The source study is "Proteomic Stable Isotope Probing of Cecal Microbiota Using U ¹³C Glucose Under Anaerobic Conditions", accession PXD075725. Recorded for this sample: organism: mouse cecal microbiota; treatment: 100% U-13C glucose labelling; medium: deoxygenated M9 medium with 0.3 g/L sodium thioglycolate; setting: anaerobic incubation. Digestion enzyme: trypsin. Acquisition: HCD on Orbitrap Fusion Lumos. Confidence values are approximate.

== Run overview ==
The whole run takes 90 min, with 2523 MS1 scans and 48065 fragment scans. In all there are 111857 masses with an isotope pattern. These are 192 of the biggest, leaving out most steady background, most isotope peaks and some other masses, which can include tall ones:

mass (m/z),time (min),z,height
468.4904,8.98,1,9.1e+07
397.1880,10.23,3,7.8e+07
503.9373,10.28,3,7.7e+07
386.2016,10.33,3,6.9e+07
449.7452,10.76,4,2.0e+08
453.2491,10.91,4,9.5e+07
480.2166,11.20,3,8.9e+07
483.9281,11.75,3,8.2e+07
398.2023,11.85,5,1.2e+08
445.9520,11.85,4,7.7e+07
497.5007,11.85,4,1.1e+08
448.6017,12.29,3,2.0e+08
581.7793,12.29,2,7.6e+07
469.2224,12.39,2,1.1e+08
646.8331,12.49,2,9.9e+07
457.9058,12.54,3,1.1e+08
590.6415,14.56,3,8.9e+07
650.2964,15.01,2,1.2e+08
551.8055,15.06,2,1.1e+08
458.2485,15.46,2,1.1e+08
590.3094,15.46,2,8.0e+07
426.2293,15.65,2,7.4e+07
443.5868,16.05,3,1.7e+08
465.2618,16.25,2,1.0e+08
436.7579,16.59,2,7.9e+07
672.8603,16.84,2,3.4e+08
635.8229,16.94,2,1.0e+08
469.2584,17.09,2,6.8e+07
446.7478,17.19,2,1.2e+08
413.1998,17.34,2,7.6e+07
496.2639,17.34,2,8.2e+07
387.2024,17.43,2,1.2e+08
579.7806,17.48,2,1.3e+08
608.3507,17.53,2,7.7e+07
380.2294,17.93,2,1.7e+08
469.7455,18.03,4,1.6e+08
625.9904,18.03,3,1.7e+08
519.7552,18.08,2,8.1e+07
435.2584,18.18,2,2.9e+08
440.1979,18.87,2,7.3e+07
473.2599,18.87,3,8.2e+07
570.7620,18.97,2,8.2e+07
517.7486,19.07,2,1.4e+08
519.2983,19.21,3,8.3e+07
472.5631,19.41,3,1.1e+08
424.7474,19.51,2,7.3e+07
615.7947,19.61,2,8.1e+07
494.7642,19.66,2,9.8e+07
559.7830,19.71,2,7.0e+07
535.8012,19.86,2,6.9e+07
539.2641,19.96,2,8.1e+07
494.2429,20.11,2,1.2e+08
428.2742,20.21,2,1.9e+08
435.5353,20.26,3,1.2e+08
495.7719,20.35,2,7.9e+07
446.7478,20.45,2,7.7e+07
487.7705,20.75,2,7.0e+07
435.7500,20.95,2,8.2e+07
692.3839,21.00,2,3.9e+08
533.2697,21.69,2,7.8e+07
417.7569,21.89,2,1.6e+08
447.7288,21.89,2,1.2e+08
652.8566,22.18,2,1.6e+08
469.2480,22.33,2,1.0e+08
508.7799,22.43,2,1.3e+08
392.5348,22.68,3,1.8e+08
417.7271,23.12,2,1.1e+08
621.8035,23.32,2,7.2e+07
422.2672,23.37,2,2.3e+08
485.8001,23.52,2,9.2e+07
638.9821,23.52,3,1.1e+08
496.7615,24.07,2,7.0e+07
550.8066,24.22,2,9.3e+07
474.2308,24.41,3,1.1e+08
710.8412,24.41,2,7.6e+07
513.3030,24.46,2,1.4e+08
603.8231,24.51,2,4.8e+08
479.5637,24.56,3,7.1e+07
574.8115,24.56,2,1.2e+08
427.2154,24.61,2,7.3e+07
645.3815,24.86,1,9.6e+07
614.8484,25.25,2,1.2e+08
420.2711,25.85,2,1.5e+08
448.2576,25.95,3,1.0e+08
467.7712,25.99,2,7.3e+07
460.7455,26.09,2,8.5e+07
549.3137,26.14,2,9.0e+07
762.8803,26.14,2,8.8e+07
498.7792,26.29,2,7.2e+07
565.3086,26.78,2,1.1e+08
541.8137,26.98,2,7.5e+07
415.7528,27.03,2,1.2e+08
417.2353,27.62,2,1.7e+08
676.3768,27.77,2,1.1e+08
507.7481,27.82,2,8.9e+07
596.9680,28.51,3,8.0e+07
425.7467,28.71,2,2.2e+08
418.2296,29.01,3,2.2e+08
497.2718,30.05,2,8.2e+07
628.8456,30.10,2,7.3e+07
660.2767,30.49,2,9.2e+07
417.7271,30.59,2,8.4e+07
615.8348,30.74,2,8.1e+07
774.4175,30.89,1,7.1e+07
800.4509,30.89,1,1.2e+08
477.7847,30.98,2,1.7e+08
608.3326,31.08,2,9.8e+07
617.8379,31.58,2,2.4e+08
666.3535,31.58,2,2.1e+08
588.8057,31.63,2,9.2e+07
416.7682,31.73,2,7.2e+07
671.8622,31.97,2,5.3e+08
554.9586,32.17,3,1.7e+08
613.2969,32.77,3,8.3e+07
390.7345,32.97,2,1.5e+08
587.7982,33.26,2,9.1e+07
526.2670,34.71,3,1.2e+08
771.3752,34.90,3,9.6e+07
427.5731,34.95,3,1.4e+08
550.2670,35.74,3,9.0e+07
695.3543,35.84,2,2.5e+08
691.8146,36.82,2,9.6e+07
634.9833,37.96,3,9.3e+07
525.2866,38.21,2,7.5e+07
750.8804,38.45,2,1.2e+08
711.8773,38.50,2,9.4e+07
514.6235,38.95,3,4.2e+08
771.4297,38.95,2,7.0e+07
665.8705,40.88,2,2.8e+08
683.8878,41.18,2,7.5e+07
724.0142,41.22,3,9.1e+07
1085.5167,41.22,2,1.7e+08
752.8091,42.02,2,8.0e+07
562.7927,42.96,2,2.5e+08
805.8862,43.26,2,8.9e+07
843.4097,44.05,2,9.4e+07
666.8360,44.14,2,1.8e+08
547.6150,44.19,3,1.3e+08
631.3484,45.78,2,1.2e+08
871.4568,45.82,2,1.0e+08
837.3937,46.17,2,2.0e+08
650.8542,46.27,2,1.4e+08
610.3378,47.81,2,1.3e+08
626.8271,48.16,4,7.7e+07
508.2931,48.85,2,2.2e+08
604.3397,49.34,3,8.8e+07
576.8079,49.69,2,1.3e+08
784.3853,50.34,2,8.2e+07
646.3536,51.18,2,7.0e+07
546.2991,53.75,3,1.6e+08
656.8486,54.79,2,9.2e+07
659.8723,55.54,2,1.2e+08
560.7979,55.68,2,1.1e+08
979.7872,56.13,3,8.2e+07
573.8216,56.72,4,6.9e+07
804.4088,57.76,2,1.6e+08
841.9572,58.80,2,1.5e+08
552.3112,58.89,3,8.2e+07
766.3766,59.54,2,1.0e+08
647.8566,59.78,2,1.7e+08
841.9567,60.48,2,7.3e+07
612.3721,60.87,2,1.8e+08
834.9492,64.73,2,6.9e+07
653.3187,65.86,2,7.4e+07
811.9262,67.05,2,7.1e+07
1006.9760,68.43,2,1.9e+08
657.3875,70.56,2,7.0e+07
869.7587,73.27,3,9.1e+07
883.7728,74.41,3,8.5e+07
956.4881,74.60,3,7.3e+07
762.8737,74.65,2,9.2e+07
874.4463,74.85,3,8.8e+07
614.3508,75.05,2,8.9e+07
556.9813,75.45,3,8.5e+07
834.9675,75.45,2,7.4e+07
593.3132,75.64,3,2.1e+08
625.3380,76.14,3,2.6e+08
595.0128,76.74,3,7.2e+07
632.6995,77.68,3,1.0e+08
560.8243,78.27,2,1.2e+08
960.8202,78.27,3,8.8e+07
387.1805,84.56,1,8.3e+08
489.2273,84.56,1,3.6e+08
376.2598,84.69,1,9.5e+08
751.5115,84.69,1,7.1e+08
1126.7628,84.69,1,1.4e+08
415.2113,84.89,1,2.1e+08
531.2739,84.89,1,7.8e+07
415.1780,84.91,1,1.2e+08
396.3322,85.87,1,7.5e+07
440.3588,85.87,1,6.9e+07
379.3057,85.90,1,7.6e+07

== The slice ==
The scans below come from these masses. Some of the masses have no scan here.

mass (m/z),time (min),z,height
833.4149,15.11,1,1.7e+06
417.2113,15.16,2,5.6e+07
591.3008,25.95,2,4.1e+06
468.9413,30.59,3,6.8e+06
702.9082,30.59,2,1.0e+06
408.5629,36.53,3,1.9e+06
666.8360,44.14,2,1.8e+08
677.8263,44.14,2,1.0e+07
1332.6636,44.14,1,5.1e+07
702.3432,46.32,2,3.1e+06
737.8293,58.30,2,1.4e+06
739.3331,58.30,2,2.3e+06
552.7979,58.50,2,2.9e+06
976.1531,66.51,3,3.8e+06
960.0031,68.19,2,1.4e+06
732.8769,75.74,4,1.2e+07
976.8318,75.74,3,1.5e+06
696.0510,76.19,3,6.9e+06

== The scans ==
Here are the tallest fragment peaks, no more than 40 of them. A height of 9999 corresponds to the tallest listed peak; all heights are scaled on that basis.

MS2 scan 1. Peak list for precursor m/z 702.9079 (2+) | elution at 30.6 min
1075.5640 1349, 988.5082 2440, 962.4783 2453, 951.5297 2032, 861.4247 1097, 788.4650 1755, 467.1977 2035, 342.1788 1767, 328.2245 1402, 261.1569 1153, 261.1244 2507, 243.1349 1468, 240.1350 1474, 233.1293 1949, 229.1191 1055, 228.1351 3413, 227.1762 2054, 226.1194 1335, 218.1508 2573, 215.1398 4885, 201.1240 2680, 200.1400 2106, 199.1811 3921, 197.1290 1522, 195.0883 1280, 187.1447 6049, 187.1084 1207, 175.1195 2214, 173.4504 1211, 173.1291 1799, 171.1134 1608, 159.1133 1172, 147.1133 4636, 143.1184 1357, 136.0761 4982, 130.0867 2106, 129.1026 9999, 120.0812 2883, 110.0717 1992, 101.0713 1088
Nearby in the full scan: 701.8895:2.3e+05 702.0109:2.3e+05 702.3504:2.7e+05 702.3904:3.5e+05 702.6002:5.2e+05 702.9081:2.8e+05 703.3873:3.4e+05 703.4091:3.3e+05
Peptide: KVEEFAKEILAK
ID confidence: toss-up
Annotation: 129.10 is y1-H2O | 147.11 is y1 | 120.08 is immonium F | 201.12 is y2-NH3 | 218.15 is y2 | 130.09 is y1-NH3 | 200.14 is y2-H2O

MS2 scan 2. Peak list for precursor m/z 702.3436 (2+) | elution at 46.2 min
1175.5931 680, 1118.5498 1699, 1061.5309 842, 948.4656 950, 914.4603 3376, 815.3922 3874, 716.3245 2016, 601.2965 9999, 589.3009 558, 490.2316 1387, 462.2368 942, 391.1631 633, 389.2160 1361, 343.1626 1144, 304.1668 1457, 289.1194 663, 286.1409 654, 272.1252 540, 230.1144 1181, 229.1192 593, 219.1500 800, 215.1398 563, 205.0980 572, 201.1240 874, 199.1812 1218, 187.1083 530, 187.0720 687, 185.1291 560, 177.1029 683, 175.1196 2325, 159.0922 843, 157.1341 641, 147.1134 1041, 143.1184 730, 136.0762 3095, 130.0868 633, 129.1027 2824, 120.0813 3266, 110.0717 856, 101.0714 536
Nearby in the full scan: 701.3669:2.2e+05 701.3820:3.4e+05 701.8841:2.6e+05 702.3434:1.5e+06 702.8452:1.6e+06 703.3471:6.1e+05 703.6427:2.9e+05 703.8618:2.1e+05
Peptide: ADVGFVVDPDVDR
ID confidence: near certain
Annotation: 601.30 is y5 | 815.39 is y7 | 914.46 is y8 | 120.08 is immonium F | 175.12 is y1 | 716.32 is y6 | 1118.55 is y10 | 304.17 is VGF internal | 490.23 is b5 | 389.22 is y3 | 343.16 is b4 | 462.24 is a5 | 1061.53 is y9 | 187.07 is b2 | 177.10 is GF-CO internal | 286.14 is b3 | 205.10 is GF internal | 589.30 is b6 | 272.13 is DVG internal

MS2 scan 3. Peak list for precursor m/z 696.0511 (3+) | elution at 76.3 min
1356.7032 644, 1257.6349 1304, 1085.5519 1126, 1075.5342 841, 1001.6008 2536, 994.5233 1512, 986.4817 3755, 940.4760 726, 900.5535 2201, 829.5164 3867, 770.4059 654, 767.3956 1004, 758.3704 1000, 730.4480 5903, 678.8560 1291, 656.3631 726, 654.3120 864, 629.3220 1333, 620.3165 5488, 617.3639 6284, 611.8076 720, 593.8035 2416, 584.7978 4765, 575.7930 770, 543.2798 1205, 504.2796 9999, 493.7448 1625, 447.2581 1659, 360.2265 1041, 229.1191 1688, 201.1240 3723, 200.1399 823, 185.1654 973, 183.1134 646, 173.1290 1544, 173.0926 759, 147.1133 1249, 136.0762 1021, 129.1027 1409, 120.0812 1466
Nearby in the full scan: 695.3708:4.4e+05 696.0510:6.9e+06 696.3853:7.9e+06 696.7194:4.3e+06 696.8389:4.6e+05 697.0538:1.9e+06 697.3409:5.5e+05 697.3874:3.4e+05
Peptide: DLAKDLNTDVTAVLLGSNVK
ID confidence: near certain
Annotation: 504.28 is y5 | 617.36 is y6 | 730.45 is y7 | 620.32 is b12-H2O++ | 584.80 is b11-H2O++ | 829.52 is y8 | 986.48 is b9 | 201.12 is a2 | 1001.60 is y10 | 593.80 is b11++ | 900.55 is y9 | 229.12 is b2 | 447.26 is y4 | 493.74 is b9++ | 129.10 is y1-H2O | 629.32 is b12++ | 1257.63 is b12 | 678.86 is b13++ | 147.11 is y1 | 543.28 is b5 | 1085.55 is b10 | 360.23 is y3 | 200.14 is AK internal | 173.09 is TA internal | 656.36 is b6 | 770.41 is b7 | 1356.70 is b13

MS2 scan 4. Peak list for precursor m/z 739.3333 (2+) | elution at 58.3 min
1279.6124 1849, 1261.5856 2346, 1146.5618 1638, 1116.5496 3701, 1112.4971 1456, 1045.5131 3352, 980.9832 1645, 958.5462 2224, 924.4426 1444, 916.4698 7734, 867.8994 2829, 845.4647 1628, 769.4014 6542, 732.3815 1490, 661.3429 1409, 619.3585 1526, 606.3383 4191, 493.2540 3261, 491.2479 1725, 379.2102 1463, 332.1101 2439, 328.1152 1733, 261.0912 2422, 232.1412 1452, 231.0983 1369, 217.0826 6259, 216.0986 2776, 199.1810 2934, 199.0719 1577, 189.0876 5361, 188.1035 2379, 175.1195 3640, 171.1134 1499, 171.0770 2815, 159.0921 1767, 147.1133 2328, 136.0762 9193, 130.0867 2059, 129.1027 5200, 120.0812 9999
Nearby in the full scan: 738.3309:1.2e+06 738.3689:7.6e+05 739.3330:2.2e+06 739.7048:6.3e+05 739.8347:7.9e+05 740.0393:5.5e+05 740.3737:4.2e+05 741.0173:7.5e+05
Peptide: NTFDAMDAIDAYK via the M+3 peak
ID confidence: toss-up
Annotation: 120.08 is immonium F | 136.08 is immonium Y | 129.10 is y1-H2O | 216.10 is b2 | 188.10 is a2 | 147.11 is y1 | 130.09 is y1-NH3 | 199.07 is b2-NH3 | 1112.50 is y10

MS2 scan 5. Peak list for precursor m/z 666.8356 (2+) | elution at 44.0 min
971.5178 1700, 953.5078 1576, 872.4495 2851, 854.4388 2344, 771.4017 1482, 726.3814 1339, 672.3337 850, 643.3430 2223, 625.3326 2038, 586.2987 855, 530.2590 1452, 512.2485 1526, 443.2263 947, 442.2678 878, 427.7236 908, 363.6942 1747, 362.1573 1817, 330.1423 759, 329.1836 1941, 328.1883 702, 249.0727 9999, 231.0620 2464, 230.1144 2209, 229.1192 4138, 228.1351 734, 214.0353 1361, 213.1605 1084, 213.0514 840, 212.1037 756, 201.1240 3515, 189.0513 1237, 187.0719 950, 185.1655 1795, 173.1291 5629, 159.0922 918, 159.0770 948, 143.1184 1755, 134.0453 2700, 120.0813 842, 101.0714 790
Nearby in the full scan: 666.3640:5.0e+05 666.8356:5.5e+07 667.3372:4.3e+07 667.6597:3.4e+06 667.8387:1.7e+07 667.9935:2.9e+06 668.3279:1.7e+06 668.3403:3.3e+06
Peptide: TVGSGQITQVIDD
ID confidence: near certain
Annotation: 249.07 is y2 | 173.13 is a2 | 229.12 is ID internal | 201.12 is b2 | 872.45 is b9 | 134.05 is y1 | 231.06 is y2-H2O | 854.44 is b9-H2O | 643.34 is b7 | 230.11 is TQ internal | 625.33 is b7-H2O | 329.18 is TQV internal | 362.16 is y3 | 185.17 is VI-CO internal | 971.52 is b10 | 953.51 is b10-H2O | 512.25 is b6-H2O | 530.26 is b6 | 726.38 is b8-H2O | 213.16 is VI internal | 442.27 is ITQV internal | 101.07 is immonium Q | 330.14 is GSGQ internal | 212.10 is TQ-H2O internal | 228.14 is QV internal | 328.19 is VID internal

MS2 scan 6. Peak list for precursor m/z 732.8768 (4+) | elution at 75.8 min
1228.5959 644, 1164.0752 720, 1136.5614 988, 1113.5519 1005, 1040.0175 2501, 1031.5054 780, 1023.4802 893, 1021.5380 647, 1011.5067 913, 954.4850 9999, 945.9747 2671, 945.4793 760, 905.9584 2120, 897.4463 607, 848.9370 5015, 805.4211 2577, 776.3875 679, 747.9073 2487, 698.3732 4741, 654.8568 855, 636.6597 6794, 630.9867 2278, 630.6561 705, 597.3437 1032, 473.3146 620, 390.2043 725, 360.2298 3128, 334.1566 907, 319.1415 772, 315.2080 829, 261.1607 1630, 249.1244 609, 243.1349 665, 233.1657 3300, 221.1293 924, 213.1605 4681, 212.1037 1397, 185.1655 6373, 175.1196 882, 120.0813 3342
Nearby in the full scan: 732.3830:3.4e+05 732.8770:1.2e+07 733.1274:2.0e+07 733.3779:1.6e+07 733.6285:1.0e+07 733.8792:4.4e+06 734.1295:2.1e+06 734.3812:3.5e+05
Peptide: VLFIETFGNPNSDVSDIDRLAEIAHR
ID confidence: near certain
Annotation: 954.49 is y17++ | 636.66 is y17+++ | 185.17 is a2 | 848.94 is y15++ | 698.37 is y12++ | 213.16 is b2 | 120.08 is immonium F | 233.17 is LF-CO internal | 360.23 is b3 | 945.97 is y17-NH3++ | 805.42 is y14++ | 1040.02 is y19++ | 747.91 is y13++ | 905.96 is y16++ | 261.16 is LF internal | 212.10 is NP internal | 597.34 is y10++ | 1113.55 is y20++ | 221.13 is TF-CO internal | 1011.51 is y18++ | 175.12 is y1 | 654.86 is y11++ | 1031.51 is y19-NH3++ | 319.14 is FGN internal | 945.48 is y17-H2O++ | 390.20 is FIE internal | 1164.08 is y21++ | 776.39 is y21+++ | 243.13 is IE internal | 1021.54 is b9 | 1228.60 is y22++ | 473.31 is b4 | 249.12 is TF internal | 897.45 is y16-NH3++

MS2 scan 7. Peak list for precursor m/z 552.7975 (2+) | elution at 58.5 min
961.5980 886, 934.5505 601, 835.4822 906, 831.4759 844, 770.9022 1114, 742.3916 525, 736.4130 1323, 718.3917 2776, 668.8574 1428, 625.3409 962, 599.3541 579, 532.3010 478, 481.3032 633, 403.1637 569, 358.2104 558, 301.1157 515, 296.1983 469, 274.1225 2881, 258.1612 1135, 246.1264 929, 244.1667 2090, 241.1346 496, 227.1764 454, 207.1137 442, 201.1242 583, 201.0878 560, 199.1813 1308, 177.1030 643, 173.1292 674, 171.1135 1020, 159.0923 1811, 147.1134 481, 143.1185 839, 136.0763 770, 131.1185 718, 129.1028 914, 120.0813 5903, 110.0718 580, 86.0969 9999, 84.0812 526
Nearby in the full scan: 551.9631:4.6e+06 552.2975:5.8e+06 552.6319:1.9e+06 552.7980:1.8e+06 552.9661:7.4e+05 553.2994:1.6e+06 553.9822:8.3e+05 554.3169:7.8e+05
Peptide: LC(cam)IPDRIFA
ID confidence: long shot
Annotation: 86.10 is immonium L/I | 120.08 is immonium F | 274.12 is b2 | 718.39 is y6 | 246.13 is a2 | 831.48 is y7

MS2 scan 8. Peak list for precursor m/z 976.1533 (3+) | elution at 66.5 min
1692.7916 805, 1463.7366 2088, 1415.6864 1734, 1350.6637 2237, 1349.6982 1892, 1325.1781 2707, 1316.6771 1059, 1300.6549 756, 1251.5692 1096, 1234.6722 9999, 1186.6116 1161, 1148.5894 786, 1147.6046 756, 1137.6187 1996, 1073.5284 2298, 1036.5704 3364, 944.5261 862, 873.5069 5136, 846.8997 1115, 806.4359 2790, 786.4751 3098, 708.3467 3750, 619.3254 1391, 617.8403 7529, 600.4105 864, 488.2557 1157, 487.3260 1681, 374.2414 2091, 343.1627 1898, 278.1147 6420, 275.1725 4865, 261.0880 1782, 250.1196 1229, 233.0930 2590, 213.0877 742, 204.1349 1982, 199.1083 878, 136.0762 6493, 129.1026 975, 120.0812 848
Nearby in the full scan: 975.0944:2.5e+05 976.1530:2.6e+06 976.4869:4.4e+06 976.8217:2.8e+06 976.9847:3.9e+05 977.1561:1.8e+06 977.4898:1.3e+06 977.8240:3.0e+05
Peptide: YNPDGSINKDFVLNDPTYSGEILVAGK
ID confidence: near certain
Annotation: 1234.67 is y12 | 617.84 is y12++ | 136.08 is immonium Y | 278.11 is b2 | 873.51 is y9 | 275.17 is y3 | 1036.57 is y10 | 786.48 is y8 | 1325.18 is y25++ | 374.24 is y4 | 1463.74 is precursor++ | 1137.62 is y11 | 204.13 is y2 | 343.16 is LND internal | 1349.70 is y13 | 261.09 is b2-NH3 | 487.33 is y5 | 250.12 is a2 | 846.90 is b15++ | 1251.57 is b11 | 1316.68 is y25-NH3++ | 129.10 is y1-H2O | 199.11 is PT internal | 600.41 is y6 | 120.08 is immonium F | 1692.79 is b15 | 213.09 is PD internal

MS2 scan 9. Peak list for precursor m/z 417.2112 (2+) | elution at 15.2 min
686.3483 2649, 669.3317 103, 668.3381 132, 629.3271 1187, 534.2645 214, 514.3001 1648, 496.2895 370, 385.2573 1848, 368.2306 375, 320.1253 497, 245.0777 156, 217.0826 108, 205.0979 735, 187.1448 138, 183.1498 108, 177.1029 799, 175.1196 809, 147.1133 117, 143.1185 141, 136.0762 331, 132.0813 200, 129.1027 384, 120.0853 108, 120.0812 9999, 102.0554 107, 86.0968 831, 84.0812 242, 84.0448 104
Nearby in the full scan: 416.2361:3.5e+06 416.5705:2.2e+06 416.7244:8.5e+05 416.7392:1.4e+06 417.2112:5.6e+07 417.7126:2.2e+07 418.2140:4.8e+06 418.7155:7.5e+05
Peptide: FGDEPIR
ID confidence: near certain
Annotation: 120.08 is immonium F | 686.35 is y6 | 385.26 is y3 | 514.30 is y4 | 629.33 is y5 | 86.10 is immonium L/I | 175.12 is y1 | 177.10 is a2 | 205.10 is b2 | 320.13 is b3 | 368.23 is y3-NH3 | 496.29 is y4-H2O | 245.08 is DE internal | 668.34 is y6-H2O | 217.08 is DE-CO internal | 102.06 is immonium E | 84.04 is immonium E-H2O

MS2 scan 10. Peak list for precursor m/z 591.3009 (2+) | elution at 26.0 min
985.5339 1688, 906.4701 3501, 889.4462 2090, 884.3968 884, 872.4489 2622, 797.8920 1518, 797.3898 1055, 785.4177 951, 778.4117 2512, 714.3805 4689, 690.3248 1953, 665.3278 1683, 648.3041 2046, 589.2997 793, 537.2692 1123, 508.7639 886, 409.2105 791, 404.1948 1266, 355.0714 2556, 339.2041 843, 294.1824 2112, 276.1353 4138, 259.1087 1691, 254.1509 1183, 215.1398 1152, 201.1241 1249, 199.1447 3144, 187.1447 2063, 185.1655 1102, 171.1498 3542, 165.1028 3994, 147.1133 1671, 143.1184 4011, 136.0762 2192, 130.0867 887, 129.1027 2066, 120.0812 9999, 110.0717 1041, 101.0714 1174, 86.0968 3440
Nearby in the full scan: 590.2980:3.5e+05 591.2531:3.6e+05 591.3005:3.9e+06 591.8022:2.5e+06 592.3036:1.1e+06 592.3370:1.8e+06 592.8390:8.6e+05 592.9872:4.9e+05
Peptide: FQQLQQDFK
ID confidence: near certain
Annotation: 120.08 is immonium F | 276.14 is b2 | 906.47 is y7 | 86.10 is immonium L/I | 778.41 is y6 | 294.18 is y2 | 889.45 is y7-NH3 | 129.10 is y1-H2O | 648.30 is y5-NH3 | 259.11 is b2-NH3 | 665.33 is y5 | 147.11 is y1 | 404.19 is b3 | 101.07 is immonium Q | 537.27 is y4 | 130.09 is y1-NH3 | 508.76 is y8-H2O++ | 409.21 is y3

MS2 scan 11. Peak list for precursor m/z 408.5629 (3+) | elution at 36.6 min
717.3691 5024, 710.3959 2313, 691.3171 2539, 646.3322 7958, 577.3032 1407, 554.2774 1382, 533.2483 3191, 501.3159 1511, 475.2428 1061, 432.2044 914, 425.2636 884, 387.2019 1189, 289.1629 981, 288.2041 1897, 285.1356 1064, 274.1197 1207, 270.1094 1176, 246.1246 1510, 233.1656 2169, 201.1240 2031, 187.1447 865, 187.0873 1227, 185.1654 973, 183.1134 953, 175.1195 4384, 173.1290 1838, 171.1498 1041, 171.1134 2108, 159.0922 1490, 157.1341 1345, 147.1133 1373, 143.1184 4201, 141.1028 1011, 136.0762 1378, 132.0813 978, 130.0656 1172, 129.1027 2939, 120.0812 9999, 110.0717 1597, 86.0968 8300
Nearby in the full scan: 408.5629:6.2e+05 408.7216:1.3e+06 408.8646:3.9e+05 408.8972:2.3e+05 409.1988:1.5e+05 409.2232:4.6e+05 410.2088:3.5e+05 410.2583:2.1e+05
Peptide: IDTALGLDHLR
ID confidence: very likely
Annotation: 86.10 is immonium L/I | 175.12 is y1 | 710.40 is y6 | 201.12 is a2 | 288.20 is y2 | 110.07 is immonium H | 425.26 is y3

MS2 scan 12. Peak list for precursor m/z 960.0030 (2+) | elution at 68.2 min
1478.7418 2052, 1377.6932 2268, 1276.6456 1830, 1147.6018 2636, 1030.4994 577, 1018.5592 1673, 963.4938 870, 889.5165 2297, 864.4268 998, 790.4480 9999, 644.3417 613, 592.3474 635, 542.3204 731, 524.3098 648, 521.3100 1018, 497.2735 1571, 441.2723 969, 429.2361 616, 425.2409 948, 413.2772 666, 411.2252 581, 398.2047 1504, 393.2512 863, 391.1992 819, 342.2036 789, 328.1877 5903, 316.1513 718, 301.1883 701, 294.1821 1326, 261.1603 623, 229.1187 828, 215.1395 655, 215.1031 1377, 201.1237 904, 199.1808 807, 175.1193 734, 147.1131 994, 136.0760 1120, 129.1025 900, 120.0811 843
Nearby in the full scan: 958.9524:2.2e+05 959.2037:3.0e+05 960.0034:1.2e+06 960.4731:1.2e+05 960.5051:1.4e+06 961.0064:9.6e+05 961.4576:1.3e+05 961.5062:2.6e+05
Peptide: VDLLTTEEEVPTAQVFK
ID confidence: near certain
Annotation: 790.45 is y7 | 328.19 is b3 | 1147.60 is y10 | 889.52 is y8 | 1377.69 is y12 | 1478.74 is y13 | 1276.65 is y11 | 1018.56 is y9 | 497.27 is PTAQV internal | 398.20 is PTAQ internal | 215.10 is b2 | 294.18 is y2 | 521.31 is y4 | 147.11 is y1 | 441.27 is b4 | 201.12 is DL-CO internal | 129.10 is y1-H2O | 393.25 is y3 | 120.08 is immonium F | 229.12 is DL internal | 342.20 is DLL internal | 542.32 is b5 | 413.28 is a4 | 215.14 is LT internal | 524.31 is b5-H2O | 592.35 is y5 | 644.34 is PTAQVF internal | 1030.50 is b9

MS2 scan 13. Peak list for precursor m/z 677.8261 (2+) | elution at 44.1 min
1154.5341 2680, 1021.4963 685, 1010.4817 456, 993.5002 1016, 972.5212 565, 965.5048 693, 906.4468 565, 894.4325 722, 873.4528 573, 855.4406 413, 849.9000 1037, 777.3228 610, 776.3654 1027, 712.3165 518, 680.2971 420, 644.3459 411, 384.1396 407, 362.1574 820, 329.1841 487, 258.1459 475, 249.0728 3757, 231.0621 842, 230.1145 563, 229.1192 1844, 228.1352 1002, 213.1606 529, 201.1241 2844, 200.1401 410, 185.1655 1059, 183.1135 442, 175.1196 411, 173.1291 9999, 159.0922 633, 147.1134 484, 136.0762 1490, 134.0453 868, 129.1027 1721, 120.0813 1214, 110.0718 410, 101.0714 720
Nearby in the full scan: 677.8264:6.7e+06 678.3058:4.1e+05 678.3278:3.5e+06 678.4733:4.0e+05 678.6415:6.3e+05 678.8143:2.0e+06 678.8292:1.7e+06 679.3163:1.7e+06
Peptide: no peptide assigned

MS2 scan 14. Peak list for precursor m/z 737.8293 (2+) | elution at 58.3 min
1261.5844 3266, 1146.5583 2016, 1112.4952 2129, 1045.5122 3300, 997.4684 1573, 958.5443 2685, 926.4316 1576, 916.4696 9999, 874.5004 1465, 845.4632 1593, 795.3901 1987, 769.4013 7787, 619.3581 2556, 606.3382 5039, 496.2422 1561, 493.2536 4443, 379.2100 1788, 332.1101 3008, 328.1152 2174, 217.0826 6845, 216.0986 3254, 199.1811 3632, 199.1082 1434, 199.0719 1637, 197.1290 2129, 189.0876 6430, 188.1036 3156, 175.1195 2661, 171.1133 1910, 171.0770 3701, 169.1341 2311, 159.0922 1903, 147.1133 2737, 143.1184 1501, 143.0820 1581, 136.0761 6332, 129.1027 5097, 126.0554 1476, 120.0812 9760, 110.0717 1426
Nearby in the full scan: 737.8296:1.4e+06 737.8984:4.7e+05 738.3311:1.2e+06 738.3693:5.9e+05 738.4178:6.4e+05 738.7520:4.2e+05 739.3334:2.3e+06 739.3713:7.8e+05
Peptide: NTFDAMDAIDAYK
ID confidence: near certain
Annotation: 120.08 is immonium F | 136.08 is immonium Y | 129.10 is y1-H2O | 216.10 is b2 | 188.10 is a2 | 147.11 is y1 | 1112.50 is y10 | 795.39 is y7 | 199.07 is b2-NH3 | 926.43 is y8 | 997.47 is y9 | 496.24 is y4

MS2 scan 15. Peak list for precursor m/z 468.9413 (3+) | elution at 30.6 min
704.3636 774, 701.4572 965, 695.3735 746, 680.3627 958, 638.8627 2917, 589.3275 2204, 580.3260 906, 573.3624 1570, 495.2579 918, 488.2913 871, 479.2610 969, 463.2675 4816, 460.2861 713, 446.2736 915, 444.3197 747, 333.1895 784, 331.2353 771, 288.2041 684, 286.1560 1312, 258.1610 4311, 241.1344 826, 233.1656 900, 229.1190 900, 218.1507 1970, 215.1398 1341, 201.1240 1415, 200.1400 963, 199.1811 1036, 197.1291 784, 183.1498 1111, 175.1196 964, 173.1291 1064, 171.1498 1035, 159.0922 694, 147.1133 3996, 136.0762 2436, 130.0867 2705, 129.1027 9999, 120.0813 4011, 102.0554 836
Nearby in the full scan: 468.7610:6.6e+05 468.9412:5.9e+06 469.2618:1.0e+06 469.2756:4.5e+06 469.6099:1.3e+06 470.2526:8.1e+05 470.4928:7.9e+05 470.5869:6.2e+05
Peptide: KVEEFAKEILAK
ID confidence: near certain
Annotation: 129.10 is y1-H2O | 463.27 is precursor-NH3+++ | 120.08 is immonium F | 147.11 is y1 | 638.86 is y11++ | 130.09 is y1-NH3 | 589.33 is y10++ | 218.15 is y2 | 573.36 is y5 | 201.12 is y2-NH3 | 701.46 is y6 | 200.14 is y2-H2O | 580.33 is y10-H2O++ | 229.12 is VE internal | 102.06 is immonium E | 704.36 is b6 | 331.24 is y3 | 444.32 is y4 | 460.29 is y8++

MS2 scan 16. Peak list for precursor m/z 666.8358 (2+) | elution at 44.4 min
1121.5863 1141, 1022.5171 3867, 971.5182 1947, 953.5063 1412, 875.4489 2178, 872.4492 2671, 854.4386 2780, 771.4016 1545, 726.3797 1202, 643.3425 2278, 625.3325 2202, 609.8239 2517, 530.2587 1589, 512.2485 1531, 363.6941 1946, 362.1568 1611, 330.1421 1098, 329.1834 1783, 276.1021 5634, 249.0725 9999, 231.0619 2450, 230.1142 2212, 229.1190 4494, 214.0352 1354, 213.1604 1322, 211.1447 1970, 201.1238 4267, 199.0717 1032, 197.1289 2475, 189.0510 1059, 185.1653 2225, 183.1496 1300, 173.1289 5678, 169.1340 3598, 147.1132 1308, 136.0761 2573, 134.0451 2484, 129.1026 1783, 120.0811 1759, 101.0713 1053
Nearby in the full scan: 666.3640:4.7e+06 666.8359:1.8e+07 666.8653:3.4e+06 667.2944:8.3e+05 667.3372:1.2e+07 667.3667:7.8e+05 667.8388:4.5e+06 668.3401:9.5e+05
Same precursor as scan 5 and at about the same time. Shared peaks include scan 5's b2, b6, b7, b9, b10, y1, y2 and y3.
Peptide: TVGSGQITQVIDD
ID confidence: near certain
Annotation: 249.07 is y2 | 173.13 is a2 | 229.12 is ID internal | 201.12 is b2 | 854.44 is b9-H2O | 872.45 is b9 | 134.05 is y1 | 231.06 is y2-H2O | 643.34 is b7 | 185.17 is VI-CO internal | 230.11 is TQ internal | 625.33 is b7-H2O | 971.52 is b10 | 329.18 is TQV internal | 362.16 is y3 | 530.26 is b6 | 512.25 is b6-H2O | 953.51 is b10-H2O | 213.16 is VI internal | 726.38 is b8-H2O | 330.14 is GSGQ internal | 101.07 is immonium Q

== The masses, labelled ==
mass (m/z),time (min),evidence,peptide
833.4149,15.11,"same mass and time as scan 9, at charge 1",FGDEPIR
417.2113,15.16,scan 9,FGDEPIR
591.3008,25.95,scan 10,FQQLQQDFK
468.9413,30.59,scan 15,KVEEFAKEILAK
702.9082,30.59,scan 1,KVEEFAKEILAK (uncertain)
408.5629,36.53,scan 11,IDTALGLDHLR
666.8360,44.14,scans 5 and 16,TVGSGQITQVIDD
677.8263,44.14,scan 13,not assigned
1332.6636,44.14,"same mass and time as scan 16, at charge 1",TVGSGQITQVIDD
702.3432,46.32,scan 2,ADVGFVVDPDVDR
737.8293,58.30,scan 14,NTFDAMDAIDAYK
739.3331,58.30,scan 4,NTFDAMDAIDAYK via the M+3 peak (uncertain)
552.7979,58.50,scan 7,LC(cam)IPDRIFA (only a guess)
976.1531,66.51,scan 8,YNPDGSINKDFVLNDPTYSGEILVAGK
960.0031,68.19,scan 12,VDLLTTEEEVPTAQVFK
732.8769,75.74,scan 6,VLFIETFGNPNSDVSDIDRLAEIAHR
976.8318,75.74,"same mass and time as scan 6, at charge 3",VLFIETFGNPNSDVSDIDRLAEIAHR
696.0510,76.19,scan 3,DLAKDLNTDVTAVLLGSNVK